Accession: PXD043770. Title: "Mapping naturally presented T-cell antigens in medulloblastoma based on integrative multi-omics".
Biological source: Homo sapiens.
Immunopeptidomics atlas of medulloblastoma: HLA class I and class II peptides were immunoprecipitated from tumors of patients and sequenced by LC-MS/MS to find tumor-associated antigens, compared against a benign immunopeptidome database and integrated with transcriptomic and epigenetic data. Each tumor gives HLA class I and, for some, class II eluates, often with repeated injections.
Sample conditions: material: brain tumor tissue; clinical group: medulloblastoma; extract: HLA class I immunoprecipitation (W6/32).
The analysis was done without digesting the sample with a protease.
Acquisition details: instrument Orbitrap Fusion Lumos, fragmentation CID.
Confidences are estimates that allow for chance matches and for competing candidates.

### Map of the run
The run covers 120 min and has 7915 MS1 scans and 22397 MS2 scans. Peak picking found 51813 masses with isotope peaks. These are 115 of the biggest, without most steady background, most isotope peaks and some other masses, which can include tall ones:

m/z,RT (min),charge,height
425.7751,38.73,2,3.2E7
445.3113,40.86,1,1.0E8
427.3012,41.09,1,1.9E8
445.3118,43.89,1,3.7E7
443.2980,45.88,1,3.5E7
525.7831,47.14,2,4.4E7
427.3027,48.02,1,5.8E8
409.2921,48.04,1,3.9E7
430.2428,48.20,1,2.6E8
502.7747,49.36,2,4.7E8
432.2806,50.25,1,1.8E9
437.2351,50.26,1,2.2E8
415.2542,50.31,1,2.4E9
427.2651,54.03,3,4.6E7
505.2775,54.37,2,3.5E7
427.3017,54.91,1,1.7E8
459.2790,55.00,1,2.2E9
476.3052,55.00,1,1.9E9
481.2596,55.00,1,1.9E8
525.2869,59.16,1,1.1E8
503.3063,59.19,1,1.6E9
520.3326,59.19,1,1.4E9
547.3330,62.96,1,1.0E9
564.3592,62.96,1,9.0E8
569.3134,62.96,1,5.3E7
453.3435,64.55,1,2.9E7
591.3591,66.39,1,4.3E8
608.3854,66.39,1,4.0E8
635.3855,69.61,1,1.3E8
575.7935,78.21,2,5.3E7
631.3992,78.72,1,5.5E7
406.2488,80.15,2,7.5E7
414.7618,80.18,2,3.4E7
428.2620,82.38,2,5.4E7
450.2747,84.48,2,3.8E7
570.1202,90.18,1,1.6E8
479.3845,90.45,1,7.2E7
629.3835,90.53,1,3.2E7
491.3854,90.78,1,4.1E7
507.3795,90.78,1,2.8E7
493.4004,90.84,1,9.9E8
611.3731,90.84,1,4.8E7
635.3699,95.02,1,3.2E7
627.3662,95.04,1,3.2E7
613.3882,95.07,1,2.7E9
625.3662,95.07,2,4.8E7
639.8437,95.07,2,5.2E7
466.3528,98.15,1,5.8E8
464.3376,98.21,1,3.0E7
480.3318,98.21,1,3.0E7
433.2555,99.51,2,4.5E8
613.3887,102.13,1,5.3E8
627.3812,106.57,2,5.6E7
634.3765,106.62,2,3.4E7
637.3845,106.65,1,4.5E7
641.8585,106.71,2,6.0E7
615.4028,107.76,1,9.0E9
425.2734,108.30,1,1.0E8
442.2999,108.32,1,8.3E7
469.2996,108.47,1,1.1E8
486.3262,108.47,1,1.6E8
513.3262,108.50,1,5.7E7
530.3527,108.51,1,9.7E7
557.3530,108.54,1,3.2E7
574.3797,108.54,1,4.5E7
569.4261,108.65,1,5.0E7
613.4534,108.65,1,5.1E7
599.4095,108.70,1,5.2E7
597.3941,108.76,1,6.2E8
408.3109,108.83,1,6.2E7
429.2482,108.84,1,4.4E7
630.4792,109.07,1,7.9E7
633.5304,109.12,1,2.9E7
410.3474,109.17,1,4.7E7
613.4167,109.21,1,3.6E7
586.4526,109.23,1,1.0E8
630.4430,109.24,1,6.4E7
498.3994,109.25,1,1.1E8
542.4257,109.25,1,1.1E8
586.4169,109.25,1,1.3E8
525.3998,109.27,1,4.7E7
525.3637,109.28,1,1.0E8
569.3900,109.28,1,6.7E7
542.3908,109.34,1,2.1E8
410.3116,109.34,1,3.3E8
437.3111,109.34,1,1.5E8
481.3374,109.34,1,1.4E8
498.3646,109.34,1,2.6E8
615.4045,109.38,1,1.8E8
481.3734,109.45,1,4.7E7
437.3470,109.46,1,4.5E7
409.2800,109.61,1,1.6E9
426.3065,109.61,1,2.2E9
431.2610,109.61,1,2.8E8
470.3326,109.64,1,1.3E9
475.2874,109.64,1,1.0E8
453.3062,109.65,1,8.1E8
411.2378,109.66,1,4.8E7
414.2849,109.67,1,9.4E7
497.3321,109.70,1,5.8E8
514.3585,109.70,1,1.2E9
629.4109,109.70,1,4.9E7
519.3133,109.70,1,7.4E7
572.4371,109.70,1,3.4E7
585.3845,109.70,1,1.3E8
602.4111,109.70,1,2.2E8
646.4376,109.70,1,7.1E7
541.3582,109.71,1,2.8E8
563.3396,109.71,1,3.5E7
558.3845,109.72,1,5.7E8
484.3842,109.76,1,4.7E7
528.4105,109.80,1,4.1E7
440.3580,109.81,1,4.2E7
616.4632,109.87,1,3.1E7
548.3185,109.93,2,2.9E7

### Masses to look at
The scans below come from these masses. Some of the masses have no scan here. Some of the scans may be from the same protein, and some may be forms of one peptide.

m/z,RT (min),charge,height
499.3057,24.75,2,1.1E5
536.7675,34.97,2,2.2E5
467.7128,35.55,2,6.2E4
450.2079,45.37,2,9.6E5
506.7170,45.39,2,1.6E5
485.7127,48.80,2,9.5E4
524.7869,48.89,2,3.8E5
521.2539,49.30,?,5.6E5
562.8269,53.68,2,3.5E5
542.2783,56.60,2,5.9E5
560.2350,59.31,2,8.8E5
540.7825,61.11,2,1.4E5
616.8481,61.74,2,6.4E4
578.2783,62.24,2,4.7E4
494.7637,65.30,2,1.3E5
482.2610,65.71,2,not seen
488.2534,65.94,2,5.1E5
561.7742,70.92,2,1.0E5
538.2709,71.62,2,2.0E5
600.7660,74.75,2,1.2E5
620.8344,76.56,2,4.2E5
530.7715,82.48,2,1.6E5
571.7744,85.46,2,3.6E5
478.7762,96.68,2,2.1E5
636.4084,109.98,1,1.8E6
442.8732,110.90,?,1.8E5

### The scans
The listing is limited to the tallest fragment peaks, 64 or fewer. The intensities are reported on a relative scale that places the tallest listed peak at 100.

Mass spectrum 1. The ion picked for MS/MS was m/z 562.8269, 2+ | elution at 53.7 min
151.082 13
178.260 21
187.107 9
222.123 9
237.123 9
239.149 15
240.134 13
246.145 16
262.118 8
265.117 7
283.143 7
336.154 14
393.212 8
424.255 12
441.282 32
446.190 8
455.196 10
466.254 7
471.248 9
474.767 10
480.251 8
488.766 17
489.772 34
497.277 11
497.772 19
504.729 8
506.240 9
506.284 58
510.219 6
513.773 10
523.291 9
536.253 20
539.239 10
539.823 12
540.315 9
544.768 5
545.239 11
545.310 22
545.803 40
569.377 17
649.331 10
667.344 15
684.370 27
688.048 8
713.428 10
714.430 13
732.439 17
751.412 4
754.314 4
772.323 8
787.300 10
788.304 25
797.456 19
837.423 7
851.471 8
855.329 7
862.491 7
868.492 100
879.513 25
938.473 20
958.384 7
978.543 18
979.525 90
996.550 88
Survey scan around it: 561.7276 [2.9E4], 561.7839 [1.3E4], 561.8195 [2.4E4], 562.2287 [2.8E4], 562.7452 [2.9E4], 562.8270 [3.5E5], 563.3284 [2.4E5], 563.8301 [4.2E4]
Peptide call: KQALKYFNL
Posterior probability: 0.99
Not ruled out: none in contention
Protein: Protein sel-1 homolog 1 (SEL1L, Q9UBV2)
Annotation: 239.149: b2-H2O, 240.134: b2-NH3, 246.145: y2, 262.118: internal FN, 393.212: y3, 424.255: b4-NH3, 441.282: b4, 488.766: b8-NH3 2+, 497.277: b8 2+, 569.377: b5, 667.344: y5-NH3, 684.370: y5, 714.430: b6-H2O, 732.439: b6, 797.456: y6, 851.471: y7-NH3, 868.492: y7, 879.513: b7, 979.525: y8-NH3, 996.550: y8

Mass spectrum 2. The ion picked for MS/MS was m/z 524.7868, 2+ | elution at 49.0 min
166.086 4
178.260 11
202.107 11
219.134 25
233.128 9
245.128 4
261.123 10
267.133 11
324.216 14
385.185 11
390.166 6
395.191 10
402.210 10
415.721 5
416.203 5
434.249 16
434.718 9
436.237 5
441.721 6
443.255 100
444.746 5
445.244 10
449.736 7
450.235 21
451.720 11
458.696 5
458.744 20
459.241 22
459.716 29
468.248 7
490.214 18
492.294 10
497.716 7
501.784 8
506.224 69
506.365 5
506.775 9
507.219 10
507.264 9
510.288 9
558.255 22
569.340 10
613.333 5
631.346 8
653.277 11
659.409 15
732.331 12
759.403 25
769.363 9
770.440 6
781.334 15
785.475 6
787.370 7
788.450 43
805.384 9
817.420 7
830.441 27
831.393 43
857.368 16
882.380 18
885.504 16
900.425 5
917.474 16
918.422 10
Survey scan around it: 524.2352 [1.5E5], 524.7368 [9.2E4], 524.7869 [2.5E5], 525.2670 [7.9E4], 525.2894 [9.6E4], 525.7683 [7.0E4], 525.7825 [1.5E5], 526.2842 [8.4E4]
Peptide call: YPEKIQASL
Posterior probability: 0.99
Not ruled out: none in contention
Protein: Protein ecdysoneless homolog (ECD, O95905)
Annotation: 219.134: y2, 233.128: a2, 261.123: b2, 390.166: b3, 415.721: b7 2+, 434.249: y8-H2O 2+, 443.255: y8 2+, 450.235: b8-H2O 2+, 459.241: b8 2+, 613.333: b5-H2O, 631.346: b5, 659.409: y6, 759.403: b6, 770.440: y7-H2O, 788.450: y7, 830.441: b7, 885.504: y8, 917.474: b8
Looks chimeric with: TATSEYQTF (2+, m/z 524.24): 166.086: y1, 267.133: y2, 395.191: y3, 490.214: b5, 558.255: y4, 653.277: b6, 781.334: b7, 882.380: b8

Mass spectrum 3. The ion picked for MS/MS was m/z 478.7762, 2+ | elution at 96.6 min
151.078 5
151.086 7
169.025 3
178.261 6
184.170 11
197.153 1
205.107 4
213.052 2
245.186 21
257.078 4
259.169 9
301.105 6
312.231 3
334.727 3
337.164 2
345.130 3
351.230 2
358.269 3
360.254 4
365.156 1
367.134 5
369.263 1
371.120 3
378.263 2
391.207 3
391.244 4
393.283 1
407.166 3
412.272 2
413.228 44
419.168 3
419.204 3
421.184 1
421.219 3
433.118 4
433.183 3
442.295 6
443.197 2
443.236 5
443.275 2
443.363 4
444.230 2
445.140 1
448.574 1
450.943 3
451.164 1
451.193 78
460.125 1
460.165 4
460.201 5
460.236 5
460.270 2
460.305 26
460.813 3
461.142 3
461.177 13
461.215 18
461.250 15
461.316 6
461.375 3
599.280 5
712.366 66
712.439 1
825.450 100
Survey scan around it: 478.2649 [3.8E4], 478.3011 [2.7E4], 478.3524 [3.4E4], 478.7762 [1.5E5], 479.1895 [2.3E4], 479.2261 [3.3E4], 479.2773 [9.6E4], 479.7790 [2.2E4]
Peptide call: not identified

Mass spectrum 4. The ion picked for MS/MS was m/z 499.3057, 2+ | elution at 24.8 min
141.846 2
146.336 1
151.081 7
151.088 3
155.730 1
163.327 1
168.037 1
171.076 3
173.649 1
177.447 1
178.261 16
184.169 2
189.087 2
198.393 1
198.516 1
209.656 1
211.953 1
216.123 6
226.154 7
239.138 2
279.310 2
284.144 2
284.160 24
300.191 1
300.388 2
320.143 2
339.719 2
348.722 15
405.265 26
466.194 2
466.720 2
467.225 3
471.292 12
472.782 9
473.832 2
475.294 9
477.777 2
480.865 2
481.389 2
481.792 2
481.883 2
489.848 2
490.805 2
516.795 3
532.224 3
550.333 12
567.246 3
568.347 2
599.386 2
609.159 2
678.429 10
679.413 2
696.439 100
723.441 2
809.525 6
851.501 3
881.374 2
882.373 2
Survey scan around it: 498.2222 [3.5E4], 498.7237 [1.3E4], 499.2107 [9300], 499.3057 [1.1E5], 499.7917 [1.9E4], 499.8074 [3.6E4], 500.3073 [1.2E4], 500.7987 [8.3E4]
Peptide call: STLPKPVQK
Posterior probability: 0.99
Not ruled out: none in contention
Protein: Double-stranded RNA-binding protein Staufen homolog 2 (STAU2, Q9NUL3)
Annotation: 171.076: b2-H2O, 189.087: b2, 226.154: internal PK, 284.160: b3-H2O, 348.722: y6 2+, 405.265: y7 2+, 471.292: y4, 550.333: internal PKPVQ, 599.386: y5, 679.413: y6-NH3, 696.439: y6, 723.441: b7, 809.525: y7, 851.501: b8

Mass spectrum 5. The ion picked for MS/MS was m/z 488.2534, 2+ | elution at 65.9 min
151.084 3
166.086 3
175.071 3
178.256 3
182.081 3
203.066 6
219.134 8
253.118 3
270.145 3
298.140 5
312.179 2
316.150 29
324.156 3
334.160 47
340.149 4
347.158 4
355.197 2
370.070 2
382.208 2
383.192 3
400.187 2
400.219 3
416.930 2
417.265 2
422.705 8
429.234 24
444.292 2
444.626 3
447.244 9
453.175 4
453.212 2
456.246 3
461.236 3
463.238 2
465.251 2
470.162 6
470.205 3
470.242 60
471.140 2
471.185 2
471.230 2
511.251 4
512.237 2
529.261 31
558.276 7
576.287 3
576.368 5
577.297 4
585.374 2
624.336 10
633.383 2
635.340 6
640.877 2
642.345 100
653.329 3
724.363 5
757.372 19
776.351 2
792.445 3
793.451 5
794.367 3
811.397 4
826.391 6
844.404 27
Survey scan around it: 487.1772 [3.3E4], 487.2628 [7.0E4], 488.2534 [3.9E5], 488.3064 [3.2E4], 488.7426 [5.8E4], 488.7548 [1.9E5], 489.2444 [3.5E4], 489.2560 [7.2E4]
Peptide call: QASIEIDSL
Posterior probability: 0.50
Not ruled out: QASLEIDSL 0.50
I/L variants: identical fragment masses.
Protein: Heat shock cognate 71 kDa protein (HSPA8, P11142) (or a close relative)
Annotation, assuming the first: 175.071: internal DS-CO, 203.066: internal DS, 219.134: y2, 316.150: y3-H2O, 334.160: y3, 382.208: b4-H2O, 383.192: b4-NH3, 400.219: b4, 429.234: y4-H2O, 447.244: y4, 511.251: b5-H2O, 512.237: b5-NH3, 529.261: b5, 558.276: y5-H2O, 576.287: y5, 624.336: b6-H2O, 642.345: b6, 757.372: b7, 826.391: b8-H2O, 844.404: b8

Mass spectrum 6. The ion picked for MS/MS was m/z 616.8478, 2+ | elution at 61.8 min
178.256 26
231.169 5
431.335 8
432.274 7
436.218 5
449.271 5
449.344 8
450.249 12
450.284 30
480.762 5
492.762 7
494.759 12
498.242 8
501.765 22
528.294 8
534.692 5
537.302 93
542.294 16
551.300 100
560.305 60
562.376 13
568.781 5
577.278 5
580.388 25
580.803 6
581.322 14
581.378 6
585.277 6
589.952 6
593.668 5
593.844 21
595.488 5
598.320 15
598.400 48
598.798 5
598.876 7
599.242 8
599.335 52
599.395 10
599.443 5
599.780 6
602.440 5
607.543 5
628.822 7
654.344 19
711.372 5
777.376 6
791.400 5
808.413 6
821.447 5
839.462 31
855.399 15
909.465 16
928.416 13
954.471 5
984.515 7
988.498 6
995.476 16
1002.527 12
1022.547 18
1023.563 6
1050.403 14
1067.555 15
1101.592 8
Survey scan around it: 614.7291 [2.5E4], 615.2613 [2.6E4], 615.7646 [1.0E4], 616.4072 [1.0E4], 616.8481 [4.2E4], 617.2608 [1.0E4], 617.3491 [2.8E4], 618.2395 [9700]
Peptide call: IPLTNDGKYVL
Posterior probability: 0.99
Not ruled out: none in contention
Protein: DCC-interacting protein 13-beta (APPL2, Q8NEU8)
Annotation: 231.169: y2, 492.762: b9-H2O 2+, 501.765: b9 2+, 542.294: b10-H2O 2+, 551.300: b10 2+, 560.305: y10 2+, 654.344: b6, 711.372: b7, 791.400: y7-NH3, 808.413: y7, 821.447: b8-H2O, 839.462: b8, 909.465: y8, 984.515: b9-H2O, 1002.527: b9, 1022.547: y9, 1101.592: b10

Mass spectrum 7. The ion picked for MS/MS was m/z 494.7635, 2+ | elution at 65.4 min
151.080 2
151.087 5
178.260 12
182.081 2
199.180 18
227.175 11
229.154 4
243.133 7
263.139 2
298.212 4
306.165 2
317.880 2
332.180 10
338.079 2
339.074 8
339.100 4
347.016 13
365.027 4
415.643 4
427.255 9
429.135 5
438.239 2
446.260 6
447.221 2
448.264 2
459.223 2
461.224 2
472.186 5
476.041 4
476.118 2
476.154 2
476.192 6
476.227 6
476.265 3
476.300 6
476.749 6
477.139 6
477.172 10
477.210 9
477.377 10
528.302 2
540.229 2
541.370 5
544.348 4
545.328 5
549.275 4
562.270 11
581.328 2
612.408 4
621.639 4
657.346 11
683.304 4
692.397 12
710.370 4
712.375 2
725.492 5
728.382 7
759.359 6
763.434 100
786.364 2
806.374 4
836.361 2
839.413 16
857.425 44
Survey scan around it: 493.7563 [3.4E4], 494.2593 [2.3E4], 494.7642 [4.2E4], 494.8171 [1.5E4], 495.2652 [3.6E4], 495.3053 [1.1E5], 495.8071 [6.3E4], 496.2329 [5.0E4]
Peptide call: LAIETEAEL
Posterior probability: 0.98
Not ruled out: none in contention
Protein: Major vault protein (MVP, Q14764)
Annotation: 243.133: y2-H2O, 298.212: b3, 332.180: y3, 427.255: b4, 461.224: y4, 528.302: b5, 562.270: y5, 657.346: b6, 710.370: b7-H2O, 728.382: b7, 839.413: b8-H2O, 857.425: b8

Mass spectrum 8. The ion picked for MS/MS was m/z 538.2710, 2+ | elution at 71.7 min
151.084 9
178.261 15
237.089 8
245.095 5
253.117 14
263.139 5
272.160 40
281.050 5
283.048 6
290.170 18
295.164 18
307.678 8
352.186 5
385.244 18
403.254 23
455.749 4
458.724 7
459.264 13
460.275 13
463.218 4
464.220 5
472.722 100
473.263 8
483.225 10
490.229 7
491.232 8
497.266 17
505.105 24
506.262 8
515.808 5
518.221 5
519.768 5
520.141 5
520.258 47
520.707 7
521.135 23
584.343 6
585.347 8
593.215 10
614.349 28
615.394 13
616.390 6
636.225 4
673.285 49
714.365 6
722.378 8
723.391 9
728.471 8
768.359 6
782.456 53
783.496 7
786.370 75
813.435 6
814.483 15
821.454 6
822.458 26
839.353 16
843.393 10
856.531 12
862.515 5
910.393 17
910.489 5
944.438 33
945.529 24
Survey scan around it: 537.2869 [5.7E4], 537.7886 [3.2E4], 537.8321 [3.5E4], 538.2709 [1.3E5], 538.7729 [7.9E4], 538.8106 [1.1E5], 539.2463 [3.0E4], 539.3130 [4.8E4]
Peptide call: M(+15.99)PVDDVIGTL
Posterior probability: 0.99
Not ruled out: none in contention
Protein: Magnesium transporter NIPA2 (NIPA2, Q8N8Q9)
Annotation: 245.095: b2, 272.160: y3-H2O, 290.170: y3, 385.244: y4-H2O, 403.254: y4, 673.285: b6, 714.365: y7-H2O, 768.359: b7-H2O, 786.370: b7, 813.435: y8-H2O, 843.393: b8, 910.489: y9-H2O, 944.438: b9
Looks chimeric with: KYPLLLQSI (2+, m/z 537.83): 460.275: y4, 728.471: b6, 783.496: y7, 856.531: b7

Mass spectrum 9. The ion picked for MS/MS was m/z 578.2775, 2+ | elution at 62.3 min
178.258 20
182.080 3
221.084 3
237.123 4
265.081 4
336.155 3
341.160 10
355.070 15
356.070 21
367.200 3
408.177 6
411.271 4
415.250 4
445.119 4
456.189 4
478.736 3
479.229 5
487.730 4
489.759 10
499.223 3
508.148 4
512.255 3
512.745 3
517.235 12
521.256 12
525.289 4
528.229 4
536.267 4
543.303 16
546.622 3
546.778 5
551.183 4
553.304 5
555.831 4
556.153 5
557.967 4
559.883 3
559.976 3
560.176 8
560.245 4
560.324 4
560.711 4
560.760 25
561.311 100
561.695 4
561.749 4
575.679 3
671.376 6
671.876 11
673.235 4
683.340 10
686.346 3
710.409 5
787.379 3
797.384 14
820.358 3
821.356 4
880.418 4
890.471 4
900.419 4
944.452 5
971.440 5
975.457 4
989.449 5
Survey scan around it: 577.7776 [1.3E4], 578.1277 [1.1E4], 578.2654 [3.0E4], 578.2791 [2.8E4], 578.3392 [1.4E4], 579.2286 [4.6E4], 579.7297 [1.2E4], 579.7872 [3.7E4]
Peptide call: NPFNFKPEY
Posterior probability: 0.99
Not ruled out: none in contention
Protein: EPM2A-interacting protein 1 (EPM2AIP1, Q7L775)
Annotation: 182.080: y1, 341.160: b3-H2O, 408.177: y3, 456.189: b4-NH3, 478.736: b8-H2O 2+, 479.229: b8-NH3 2+, 512.255: y8-H2O 2+, 512.745: y8-NH3 2+, 521.256: y8 2+, 536.267: y4, 683.340: y5, 797.384: y6, 944.452: y7

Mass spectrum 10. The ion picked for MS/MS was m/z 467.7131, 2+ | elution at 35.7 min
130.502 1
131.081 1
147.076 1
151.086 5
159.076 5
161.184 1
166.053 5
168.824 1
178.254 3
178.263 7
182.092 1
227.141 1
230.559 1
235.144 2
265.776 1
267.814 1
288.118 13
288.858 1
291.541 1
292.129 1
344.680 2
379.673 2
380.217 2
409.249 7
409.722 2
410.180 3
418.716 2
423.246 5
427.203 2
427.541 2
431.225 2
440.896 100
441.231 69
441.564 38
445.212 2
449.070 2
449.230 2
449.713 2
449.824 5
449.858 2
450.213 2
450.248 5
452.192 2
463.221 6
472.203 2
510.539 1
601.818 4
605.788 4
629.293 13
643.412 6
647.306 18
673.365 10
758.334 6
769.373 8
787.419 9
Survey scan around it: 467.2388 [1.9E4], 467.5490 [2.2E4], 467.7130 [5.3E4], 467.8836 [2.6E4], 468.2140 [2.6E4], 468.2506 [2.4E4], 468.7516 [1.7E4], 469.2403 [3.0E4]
Peptide call: SAEPSPTVM(+15.99)
Posterior probability: 0.99
Not ruled out: none in contention
Protein: Paxillin (PXN, P49023)
Annotation: 131.081: a2, 159.076: b2, 166.053: y1, 288.118: b3, 445.212: y4-H2O, 463.221: y4, 472.203: b5, 629.293: y6-H2O, 647.306: y6, 758.334: y7-H2O, 769.373: b8

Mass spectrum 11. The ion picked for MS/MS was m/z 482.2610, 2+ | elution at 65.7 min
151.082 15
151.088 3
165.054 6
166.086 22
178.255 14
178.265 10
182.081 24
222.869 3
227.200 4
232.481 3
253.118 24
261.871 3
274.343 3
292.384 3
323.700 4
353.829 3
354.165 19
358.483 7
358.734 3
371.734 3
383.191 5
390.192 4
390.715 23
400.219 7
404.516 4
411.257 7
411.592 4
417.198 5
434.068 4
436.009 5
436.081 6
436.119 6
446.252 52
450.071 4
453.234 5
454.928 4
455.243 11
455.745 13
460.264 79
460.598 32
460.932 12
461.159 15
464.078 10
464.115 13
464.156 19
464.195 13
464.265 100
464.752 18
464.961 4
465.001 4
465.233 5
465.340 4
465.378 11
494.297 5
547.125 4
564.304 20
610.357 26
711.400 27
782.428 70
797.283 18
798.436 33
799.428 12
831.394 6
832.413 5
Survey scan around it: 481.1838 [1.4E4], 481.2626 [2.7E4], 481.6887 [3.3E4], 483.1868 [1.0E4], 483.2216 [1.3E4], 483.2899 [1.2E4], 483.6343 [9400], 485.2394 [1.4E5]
Peptide call: QAVTPITSF
Posterior probability: 0.95
Not ruled out: none in contention
Protein: DCC-interacting protein 13-beta (APPL2, Q8NEU8)
Annotation: 166.086: y1, 253.118: y2, 354.165: y3, 383.191: b4-NH3, 400.219: b4, 411.257: internal VTPI, 564.304: y5, 610.357: b6, 711.400: b7, 798.436: b8

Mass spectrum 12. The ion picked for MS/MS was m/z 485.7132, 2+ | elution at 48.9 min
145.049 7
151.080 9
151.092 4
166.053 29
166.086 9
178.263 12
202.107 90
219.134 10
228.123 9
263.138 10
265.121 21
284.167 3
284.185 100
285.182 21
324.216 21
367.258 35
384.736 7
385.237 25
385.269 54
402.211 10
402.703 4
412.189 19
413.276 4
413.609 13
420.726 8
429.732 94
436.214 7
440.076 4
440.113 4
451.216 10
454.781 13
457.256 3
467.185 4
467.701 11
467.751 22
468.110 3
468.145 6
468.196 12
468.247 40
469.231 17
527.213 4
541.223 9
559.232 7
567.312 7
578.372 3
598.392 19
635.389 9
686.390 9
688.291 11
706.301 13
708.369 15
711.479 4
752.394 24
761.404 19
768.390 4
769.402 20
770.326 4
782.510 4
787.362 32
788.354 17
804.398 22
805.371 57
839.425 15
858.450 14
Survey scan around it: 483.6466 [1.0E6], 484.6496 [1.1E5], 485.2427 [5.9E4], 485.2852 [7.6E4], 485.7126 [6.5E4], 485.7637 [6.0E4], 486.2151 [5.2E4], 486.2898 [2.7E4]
Peptide call: EVTNDFVM(+15.99)
Posterior probability: 0.99
Not ruled out: none in contention
Protein: Large ribosomal subunit protein uL3 (RPL3, P39023)
Annotation: 166.053: y1, 265.121: y2, 412.189: y3, 527.213: y4, 541.223: b5-H2O, 559.232: b5, 688.291: b6-H2O, 706.301: b6, 787.362: b7-H2O, 805.371: b7

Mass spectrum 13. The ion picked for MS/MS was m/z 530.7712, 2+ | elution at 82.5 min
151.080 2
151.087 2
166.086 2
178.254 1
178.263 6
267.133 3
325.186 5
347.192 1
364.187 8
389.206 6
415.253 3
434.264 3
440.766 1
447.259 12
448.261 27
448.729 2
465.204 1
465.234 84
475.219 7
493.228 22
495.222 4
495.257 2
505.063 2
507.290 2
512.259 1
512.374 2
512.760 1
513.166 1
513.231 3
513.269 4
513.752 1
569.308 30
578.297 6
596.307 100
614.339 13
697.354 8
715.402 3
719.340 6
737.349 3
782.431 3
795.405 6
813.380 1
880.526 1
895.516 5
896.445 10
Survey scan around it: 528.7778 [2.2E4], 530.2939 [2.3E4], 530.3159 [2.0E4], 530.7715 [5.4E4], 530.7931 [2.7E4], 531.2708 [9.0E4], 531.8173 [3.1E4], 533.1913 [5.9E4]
Peptide call: VYSFVTPTF
Posterior probability: 0.95
Not ruled out: none in contention
Protein: Plexin-A3 (PLXNA3, P51805)
Annotation: 166.086: y1, 267.133: y2, 364.187: y3, 465.234: y4, 578.297: b5-H2O, 596.307: b5, 697.354: b6
Looks chimeric with: NPIPFPETF (2+, m/z 531.27): 325.186: b3, 493.228: y4, 569.308: b5, 737.349: y6, 795.405: b7, 896.445: b8

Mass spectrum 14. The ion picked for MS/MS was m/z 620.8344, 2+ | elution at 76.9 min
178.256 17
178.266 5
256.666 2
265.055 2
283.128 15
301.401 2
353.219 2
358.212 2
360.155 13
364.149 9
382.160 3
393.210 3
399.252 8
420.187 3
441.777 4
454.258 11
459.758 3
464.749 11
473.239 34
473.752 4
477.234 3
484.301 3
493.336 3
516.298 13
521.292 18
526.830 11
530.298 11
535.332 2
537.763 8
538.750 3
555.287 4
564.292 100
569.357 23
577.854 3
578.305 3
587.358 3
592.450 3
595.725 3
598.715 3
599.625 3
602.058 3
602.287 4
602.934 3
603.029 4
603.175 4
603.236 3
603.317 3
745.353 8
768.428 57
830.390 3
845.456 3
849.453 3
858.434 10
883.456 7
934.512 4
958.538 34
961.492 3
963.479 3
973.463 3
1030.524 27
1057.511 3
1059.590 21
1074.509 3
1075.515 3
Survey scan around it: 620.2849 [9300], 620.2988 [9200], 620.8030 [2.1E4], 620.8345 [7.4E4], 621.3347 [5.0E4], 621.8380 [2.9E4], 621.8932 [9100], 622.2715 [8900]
Peptide call: IPFDPKFITY
Posterior probability: 0.99
Not ruled out: none in contention
Protein: RNA polymerase II-associated factor 1 homolog (PAF1, Q8N7H5)
Annotation: 283.128: y2, 358.212: b3, 360.155: internal PFD, 473.239: b4, 521.292: b9-H2O 2+, 530.298: b9 2+, 555.287: y9-H2O 2+, 564.292: y9 2+, 587.358: internal PKFIT, 768.428: y6, 845.456: b7, 883.456: y7, 958.538: b8, 1030.524: y8, 1059.590: b9

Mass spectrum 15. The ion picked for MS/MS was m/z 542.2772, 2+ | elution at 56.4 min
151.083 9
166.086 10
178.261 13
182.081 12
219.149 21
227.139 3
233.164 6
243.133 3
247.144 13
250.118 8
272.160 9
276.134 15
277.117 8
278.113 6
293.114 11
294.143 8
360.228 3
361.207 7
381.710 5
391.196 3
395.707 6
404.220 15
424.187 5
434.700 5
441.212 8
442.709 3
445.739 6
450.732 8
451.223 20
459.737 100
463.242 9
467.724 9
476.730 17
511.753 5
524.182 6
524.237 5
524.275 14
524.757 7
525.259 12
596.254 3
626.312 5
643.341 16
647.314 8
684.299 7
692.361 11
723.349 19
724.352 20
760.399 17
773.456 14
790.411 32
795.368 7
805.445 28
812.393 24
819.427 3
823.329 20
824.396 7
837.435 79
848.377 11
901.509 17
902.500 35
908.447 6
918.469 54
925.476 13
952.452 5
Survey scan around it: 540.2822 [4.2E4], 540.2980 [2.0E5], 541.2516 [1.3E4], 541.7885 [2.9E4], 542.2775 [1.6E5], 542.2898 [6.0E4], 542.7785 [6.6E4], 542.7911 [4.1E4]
Peptide call: SAIKENFQF
Posterior probability: 0.99
Not ruled out: none in contention
Protein: Protein mono-ADP-ribosyltransferase PARP14 (PARP14, Q460N5)
Annotation: 166.086: y1, 272.160: b3, 276.134: y2-H2O, 277.117: y2-NH3, 294.143: y2, 395.707: b7 2+, 424.187: y3-NH3, 441.212: y3, 450.732: b8-H2O 2+, 451.223: b8-NH3 2+, 459.737: b8 2+, 463.242: y7 2+, 626.312: b6-NH3, 643.341: b6, 684.299: y5, 790.411: b7, 795.368: y6-NH3, 812.393: y6, 908.447: y7-NH3, 918.469: b8, 925.476: y7
Looks chimeric with: M(+15.99)PHDLITQL (2+, m/z 542.28): 361.207: y3, 723.349: b6, 824.396: b7, 952.452: b8

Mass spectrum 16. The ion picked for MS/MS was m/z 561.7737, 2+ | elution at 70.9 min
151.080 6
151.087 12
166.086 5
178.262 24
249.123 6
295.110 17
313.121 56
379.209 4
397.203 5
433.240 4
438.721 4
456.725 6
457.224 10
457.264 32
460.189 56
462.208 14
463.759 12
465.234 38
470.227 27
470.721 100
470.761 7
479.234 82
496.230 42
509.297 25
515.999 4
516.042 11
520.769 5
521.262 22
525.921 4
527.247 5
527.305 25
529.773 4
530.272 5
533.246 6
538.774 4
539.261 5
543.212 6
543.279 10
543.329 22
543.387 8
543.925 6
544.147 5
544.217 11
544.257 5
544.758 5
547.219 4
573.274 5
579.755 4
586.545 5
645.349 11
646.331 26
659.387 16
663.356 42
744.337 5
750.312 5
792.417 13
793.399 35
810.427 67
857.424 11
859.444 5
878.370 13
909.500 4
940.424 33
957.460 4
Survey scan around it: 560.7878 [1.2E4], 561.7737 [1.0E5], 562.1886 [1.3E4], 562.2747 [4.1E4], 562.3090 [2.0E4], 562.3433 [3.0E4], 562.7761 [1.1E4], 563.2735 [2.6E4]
Peptide call: QHIGNIFM(+15.99)F
Posterior probability: 0.99
Not ruled out: none in contention
Protein: Thioredoxin-related transmembrane protein 2 (TMX2, Q9Y320)
Annotation: 166.086: y1, 249.123: y2-CH4SO, 295.110: y2-H2O, 313.121: y2, 379.209: b3, 397.203: b7-NH3 2+, 460.189: y3, 470.227: b8-H2O 2+, 470.721: b8-NH3 2+, 479.234: b8 2+, 529.773: prec-CH4SO 2+, 533.246: b5-NH3, 573.274: y4, 645.349: b6-H2O, 646.331: b6-NH3, 663.356: b6, 744.337: y6, 792.417: b7-H2O, 793.399: b7-NH3, 810.427: b7, 857.424: y7, 957.460: b8

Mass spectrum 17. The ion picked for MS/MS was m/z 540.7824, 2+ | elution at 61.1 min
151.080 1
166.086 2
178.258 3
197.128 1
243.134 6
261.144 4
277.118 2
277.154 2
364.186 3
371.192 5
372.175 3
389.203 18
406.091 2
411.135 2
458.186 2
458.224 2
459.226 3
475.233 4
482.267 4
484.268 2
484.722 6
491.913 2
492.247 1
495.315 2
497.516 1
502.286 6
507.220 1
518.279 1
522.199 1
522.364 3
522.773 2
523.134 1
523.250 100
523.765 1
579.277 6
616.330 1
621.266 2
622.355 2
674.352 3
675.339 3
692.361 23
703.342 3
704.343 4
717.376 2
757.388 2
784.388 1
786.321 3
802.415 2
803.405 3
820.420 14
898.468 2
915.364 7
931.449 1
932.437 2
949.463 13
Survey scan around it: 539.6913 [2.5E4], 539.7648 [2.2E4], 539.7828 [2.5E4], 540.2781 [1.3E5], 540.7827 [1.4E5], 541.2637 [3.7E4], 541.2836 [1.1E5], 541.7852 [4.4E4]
Peptide call: VYTTNIQEL
Posterior probability: 0.99
Not ruled out: none in contention
Protein: Leupaxin (LPXN, O60711)
Annotation: 243.134: y2-H2O, 261.144: y2, 364.186: b3, 371.192: y3-H2O, 372.175: y3-NH3, 389.203: y3, 502.286: y4, 579.277: b5, 616.330: y5, 674.352: b6-H2O, 675.339: b6-NH3, 692.361: b6, 717.376: y6, 802.415: b7-H2O, 820.420: b7, 931.449: b8-H2O, 932.437: b8-NH3, 949.463: b8

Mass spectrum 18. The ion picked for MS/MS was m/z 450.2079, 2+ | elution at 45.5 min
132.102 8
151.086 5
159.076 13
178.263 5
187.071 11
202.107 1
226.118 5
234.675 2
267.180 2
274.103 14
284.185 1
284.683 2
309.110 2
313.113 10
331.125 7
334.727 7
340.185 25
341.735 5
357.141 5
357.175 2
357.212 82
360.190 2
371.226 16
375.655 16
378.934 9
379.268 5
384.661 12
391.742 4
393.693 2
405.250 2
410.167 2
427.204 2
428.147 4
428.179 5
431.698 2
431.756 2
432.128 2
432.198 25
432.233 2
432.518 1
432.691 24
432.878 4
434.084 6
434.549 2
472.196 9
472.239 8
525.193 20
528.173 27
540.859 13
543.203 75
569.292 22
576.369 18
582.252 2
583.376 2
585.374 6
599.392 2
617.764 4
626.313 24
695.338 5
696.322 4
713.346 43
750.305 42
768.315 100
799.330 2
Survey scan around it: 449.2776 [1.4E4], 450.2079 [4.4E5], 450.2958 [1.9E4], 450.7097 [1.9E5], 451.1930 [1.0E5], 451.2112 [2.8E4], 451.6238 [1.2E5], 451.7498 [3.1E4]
Peptide call: DASGPDPQL
Posterior probability: 0.99
Not ruled out: none in contention
Protein: WD repeat-containing protein 70 (WDR70, Q9NW82)
Annotation: 132.102: y1, 159.076: a2, 187.071: b2, 226.118: internal PQ, 274.103: b3, 313.113: b4-H2O, 331.125: b4, 340.185: y3-NH3, 357.141: internal SGPD, 357.212: y3, 410.167: b5-H2O, 428.179: b5, 472.239: y4, 525.193: b6-H2O, 543.203: b6, 569.292: y5, 626.313: y6, 695.338: y7-H2O, 696.322: y7-NH3, 713.346: y7, 750.305: b8-H2O, 768.315: b8

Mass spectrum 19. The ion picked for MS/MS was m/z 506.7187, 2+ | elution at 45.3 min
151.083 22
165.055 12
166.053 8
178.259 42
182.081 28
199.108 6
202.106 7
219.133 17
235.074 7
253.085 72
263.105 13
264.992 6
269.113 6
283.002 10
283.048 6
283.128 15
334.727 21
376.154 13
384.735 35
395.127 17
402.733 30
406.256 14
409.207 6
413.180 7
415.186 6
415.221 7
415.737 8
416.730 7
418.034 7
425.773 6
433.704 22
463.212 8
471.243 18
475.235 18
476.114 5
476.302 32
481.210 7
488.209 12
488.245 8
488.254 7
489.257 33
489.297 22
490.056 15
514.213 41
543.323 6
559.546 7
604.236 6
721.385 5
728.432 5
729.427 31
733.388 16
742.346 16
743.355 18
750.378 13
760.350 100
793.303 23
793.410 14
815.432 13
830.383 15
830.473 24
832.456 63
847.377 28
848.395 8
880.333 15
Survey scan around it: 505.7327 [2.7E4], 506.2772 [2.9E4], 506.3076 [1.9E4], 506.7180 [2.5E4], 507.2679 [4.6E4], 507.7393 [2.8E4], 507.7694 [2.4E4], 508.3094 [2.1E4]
Peptide call: TPEGEFVSM(+15.99)
Posterior probability: 0.99
Not ruled out: none in contention
Protein: Malate dehydrogenase, cytoplasmic (MDH1, P40925)
Annotation: 166.053: y1, 199.108: b2, 235.074: y2-H2O, 253.085: y2, 481.210: y4-H2O, 514.213: b5, 742.346: b7-H2O, 760.350: b7, 847.377: b8

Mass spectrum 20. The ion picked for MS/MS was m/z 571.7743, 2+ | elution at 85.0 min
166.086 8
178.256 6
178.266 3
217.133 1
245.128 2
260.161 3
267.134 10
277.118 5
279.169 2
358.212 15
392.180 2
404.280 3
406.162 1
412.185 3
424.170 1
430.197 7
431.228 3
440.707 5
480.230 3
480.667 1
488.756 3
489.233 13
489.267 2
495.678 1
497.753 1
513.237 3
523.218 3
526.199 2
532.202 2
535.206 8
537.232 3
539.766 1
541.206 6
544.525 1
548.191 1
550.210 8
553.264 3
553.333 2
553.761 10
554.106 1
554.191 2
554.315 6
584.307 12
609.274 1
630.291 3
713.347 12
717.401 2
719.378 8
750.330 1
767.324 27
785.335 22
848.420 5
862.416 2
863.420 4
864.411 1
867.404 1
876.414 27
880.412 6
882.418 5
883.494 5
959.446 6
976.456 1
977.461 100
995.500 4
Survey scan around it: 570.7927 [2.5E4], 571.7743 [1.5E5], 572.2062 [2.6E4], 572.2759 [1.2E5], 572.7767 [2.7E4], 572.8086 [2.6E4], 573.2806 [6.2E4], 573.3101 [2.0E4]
Peptide call: FPIPEEYTF
Posterior probability: 0.98
Not ruled out: none in contention
Protein: Heterogeneous nuclear ribonucleoprotein U (HNRNPU, Q00839)
Annotation: 166.086: y1, 217.133: a2, 245.128: b2, 267.134: y2, 358.212: b3, 412.185: y3-H2O, 430.197: y3, 584.307: b5, 713.347: b6, 767.324: y6-H2O, 785.335: y6, 848.420: a7, 876.414: b7, 880.412: y7-H2O, 959.446: b8-H2O, 977.461: b8

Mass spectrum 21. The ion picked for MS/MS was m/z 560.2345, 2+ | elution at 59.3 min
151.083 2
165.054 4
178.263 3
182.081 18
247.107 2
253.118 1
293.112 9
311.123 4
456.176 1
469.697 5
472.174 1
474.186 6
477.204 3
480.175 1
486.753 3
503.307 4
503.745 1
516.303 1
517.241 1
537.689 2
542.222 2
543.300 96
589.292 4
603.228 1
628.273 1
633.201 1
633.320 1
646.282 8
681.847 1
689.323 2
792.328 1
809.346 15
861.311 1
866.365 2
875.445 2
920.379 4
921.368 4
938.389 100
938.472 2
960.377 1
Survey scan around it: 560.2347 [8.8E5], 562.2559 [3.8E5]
Peptide call: QPGSFEYEY
Posterior probability: 0.99
Not ruled out: none in contention
Protein: Non-POU domain-containing octamer-binding protein (NONO, Q15233)
Annotation: 182.081: y1, 293.112: y2-H2O, 311.123: y2, 456.176: y3-H2O, 474.186: y3, 517.241: b5, 603.228: y4, 628.273: b6-H2O, 646.282: b6, 809.346: b7, 920.379: b8-H2O, 921.368: b8-NH3, 938.389: b8

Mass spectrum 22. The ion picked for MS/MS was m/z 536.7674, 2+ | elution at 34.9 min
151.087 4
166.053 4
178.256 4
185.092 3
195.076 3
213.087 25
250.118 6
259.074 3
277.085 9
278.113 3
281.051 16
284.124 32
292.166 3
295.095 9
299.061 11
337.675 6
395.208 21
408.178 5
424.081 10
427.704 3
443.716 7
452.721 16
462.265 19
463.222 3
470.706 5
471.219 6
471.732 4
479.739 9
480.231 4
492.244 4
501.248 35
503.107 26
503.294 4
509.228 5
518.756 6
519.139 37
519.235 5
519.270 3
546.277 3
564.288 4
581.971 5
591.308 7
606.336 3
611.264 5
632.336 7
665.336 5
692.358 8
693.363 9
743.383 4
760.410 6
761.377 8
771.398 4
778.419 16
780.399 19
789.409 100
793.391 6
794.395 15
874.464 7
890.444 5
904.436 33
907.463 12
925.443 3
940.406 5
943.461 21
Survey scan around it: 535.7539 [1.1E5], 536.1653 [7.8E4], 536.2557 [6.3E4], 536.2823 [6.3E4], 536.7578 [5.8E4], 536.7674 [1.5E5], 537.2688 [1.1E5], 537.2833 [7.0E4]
Peptide call: APDPTESRSL
Posterior probability: 0.99
Not ruled out: none in contention
Protein: Protein FAM222B (FAM222B, Q8WU58)
Annotation: 151.087: b2-H2O, 185.092: internal PD-CO, 213.087: internal PD, 284.124: b3, 337.675: y6-H2O 2+, 395.208: y7 2+, 427.704: b8 2+, 443.716: y8-H2O 2+, 452.721: y8 2+, 462.265: y4, 471.219: b9 2+, 492.244: y9-H2O 2+, 501.248: y9 2+, 591.308: y5, 611.264: b6, 692.358: y6, 771.398: y7-H2O, 789.409: y7, 904.436: y8
Looks chimeric with: QAHNLTIEM(+15.99) (2+, m/z 536.76): 166.053: y1, 295.095: y2, 408.178: y3, 509.228: y4, 564.288: b5, 665.336: b6, 778.419: b7, 907.463: b8

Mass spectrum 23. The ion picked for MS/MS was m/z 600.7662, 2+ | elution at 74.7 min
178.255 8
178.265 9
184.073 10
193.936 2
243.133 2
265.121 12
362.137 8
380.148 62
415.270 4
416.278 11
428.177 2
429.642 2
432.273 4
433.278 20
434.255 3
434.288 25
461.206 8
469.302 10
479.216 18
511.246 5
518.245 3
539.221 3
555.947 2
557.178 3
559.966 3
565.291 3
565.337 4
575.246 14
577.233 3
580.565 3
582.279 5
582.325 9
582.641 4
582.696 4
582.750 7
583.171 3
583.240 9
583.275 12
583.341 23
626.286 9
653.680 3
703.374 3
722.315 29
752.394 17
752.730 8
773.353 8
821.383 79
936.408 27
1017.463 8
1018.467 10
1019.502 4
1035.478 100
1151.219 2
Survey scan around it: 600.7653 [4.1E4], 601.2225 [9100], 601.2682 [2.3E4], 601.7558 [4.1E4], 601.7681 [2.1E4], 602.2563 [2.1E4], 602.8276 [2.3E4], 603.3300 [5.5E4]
Peptide call: NPSEFFVDVM(+15.99)
Posterior probability: 0.99
Not ruled out: none in contention
Protein: Segment polarity protein dishevelled homolog DVL-3 (DVL3, Q92997) (or a close relative)
Annotation: 265.121: y2, 362.137: y3-H2O, 380.148: y3, 428.177: b4, 461.206: y4-H2O, 479.216: y4, 575.246: b5, 626.286: y5, 722.315: b6, 773.353: y6, 821.383: b7, 936.408: b8, 1017.463: b9-H2O, 1018.467: b9-H2O isotope, 1035.478: b9

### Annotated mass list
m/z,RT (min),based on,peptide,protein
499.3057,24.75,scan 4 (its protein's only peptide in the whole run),STLPKPVQK,STAU2 (rests on one peptide)
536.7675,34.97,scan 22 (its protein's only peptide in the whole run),APDPTESRSL,FAM222B (rests on one peptide)
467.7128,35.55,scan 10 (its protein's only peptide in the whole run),SAEPSPTVM(+15.99),PXN (rests on one peptide)
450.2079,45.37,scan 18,DASGPDPQL,WDR70
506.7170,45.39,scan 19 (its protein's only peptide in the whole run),TPEGEFVSM(+15.99),MDH1 (rests on one peptide)
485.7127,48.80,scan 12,EVTNDFVM(+15.99),RPL3
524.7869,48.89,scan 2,YPEKIQASL,ECD
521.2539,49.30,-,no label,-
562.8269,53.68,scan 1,KQALKYFNL,SEL1L
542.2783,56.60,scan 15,SAIKENFQF,PARP14
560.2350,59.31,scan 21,QPGSFEYEY,NONO
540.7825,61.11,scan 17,VYTTNIQEL,LPXN
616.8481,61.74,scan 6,IPLTNDGKYVL,APPL2
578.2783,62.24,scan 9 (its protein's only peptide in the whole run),NPFNFKPEY,EPM2AIP1 (rests on one peptide)
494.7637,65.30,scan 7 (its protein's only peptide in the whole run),LAIETEAEL,MVP (rests on one peptide)
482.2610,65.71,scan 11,QAVTPITSF,APPL2
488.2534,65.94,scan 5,QASIEIDSL (I or L uncertain),HSPA8 (or a close relative)
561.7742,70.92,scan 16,QHIGNIFM(+15.99)F,TMX2
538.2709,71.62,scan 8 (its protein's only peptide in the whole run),M(+15.99)PVDDVIGTL,NIPA2 (rests on one peptide)
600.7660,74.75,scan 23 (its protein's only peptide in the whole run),NPSEFFVDVM(+15.99),DVL3 (or a close relative) (rests on one peptide)
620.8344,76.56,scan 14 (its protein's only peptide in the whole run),IPFDPKFITY,PAF1 (rests on one peptide)
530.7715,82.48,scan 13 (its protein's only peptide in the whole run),VYSFVTPTF,PLXNA3 (rests on one peptide)
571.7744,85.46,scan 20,FPIPEEYTF,HNRNPU
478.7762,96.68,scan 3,no label,-
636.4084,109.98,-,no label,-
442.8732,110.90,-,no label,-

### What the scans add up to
- Scans 6 and 11: 2 peptides of DCC-interacting protein 13-beta (APPL2, Q8NEU8). These scans cover residues 396-404 and 632-642 of its 664 residues.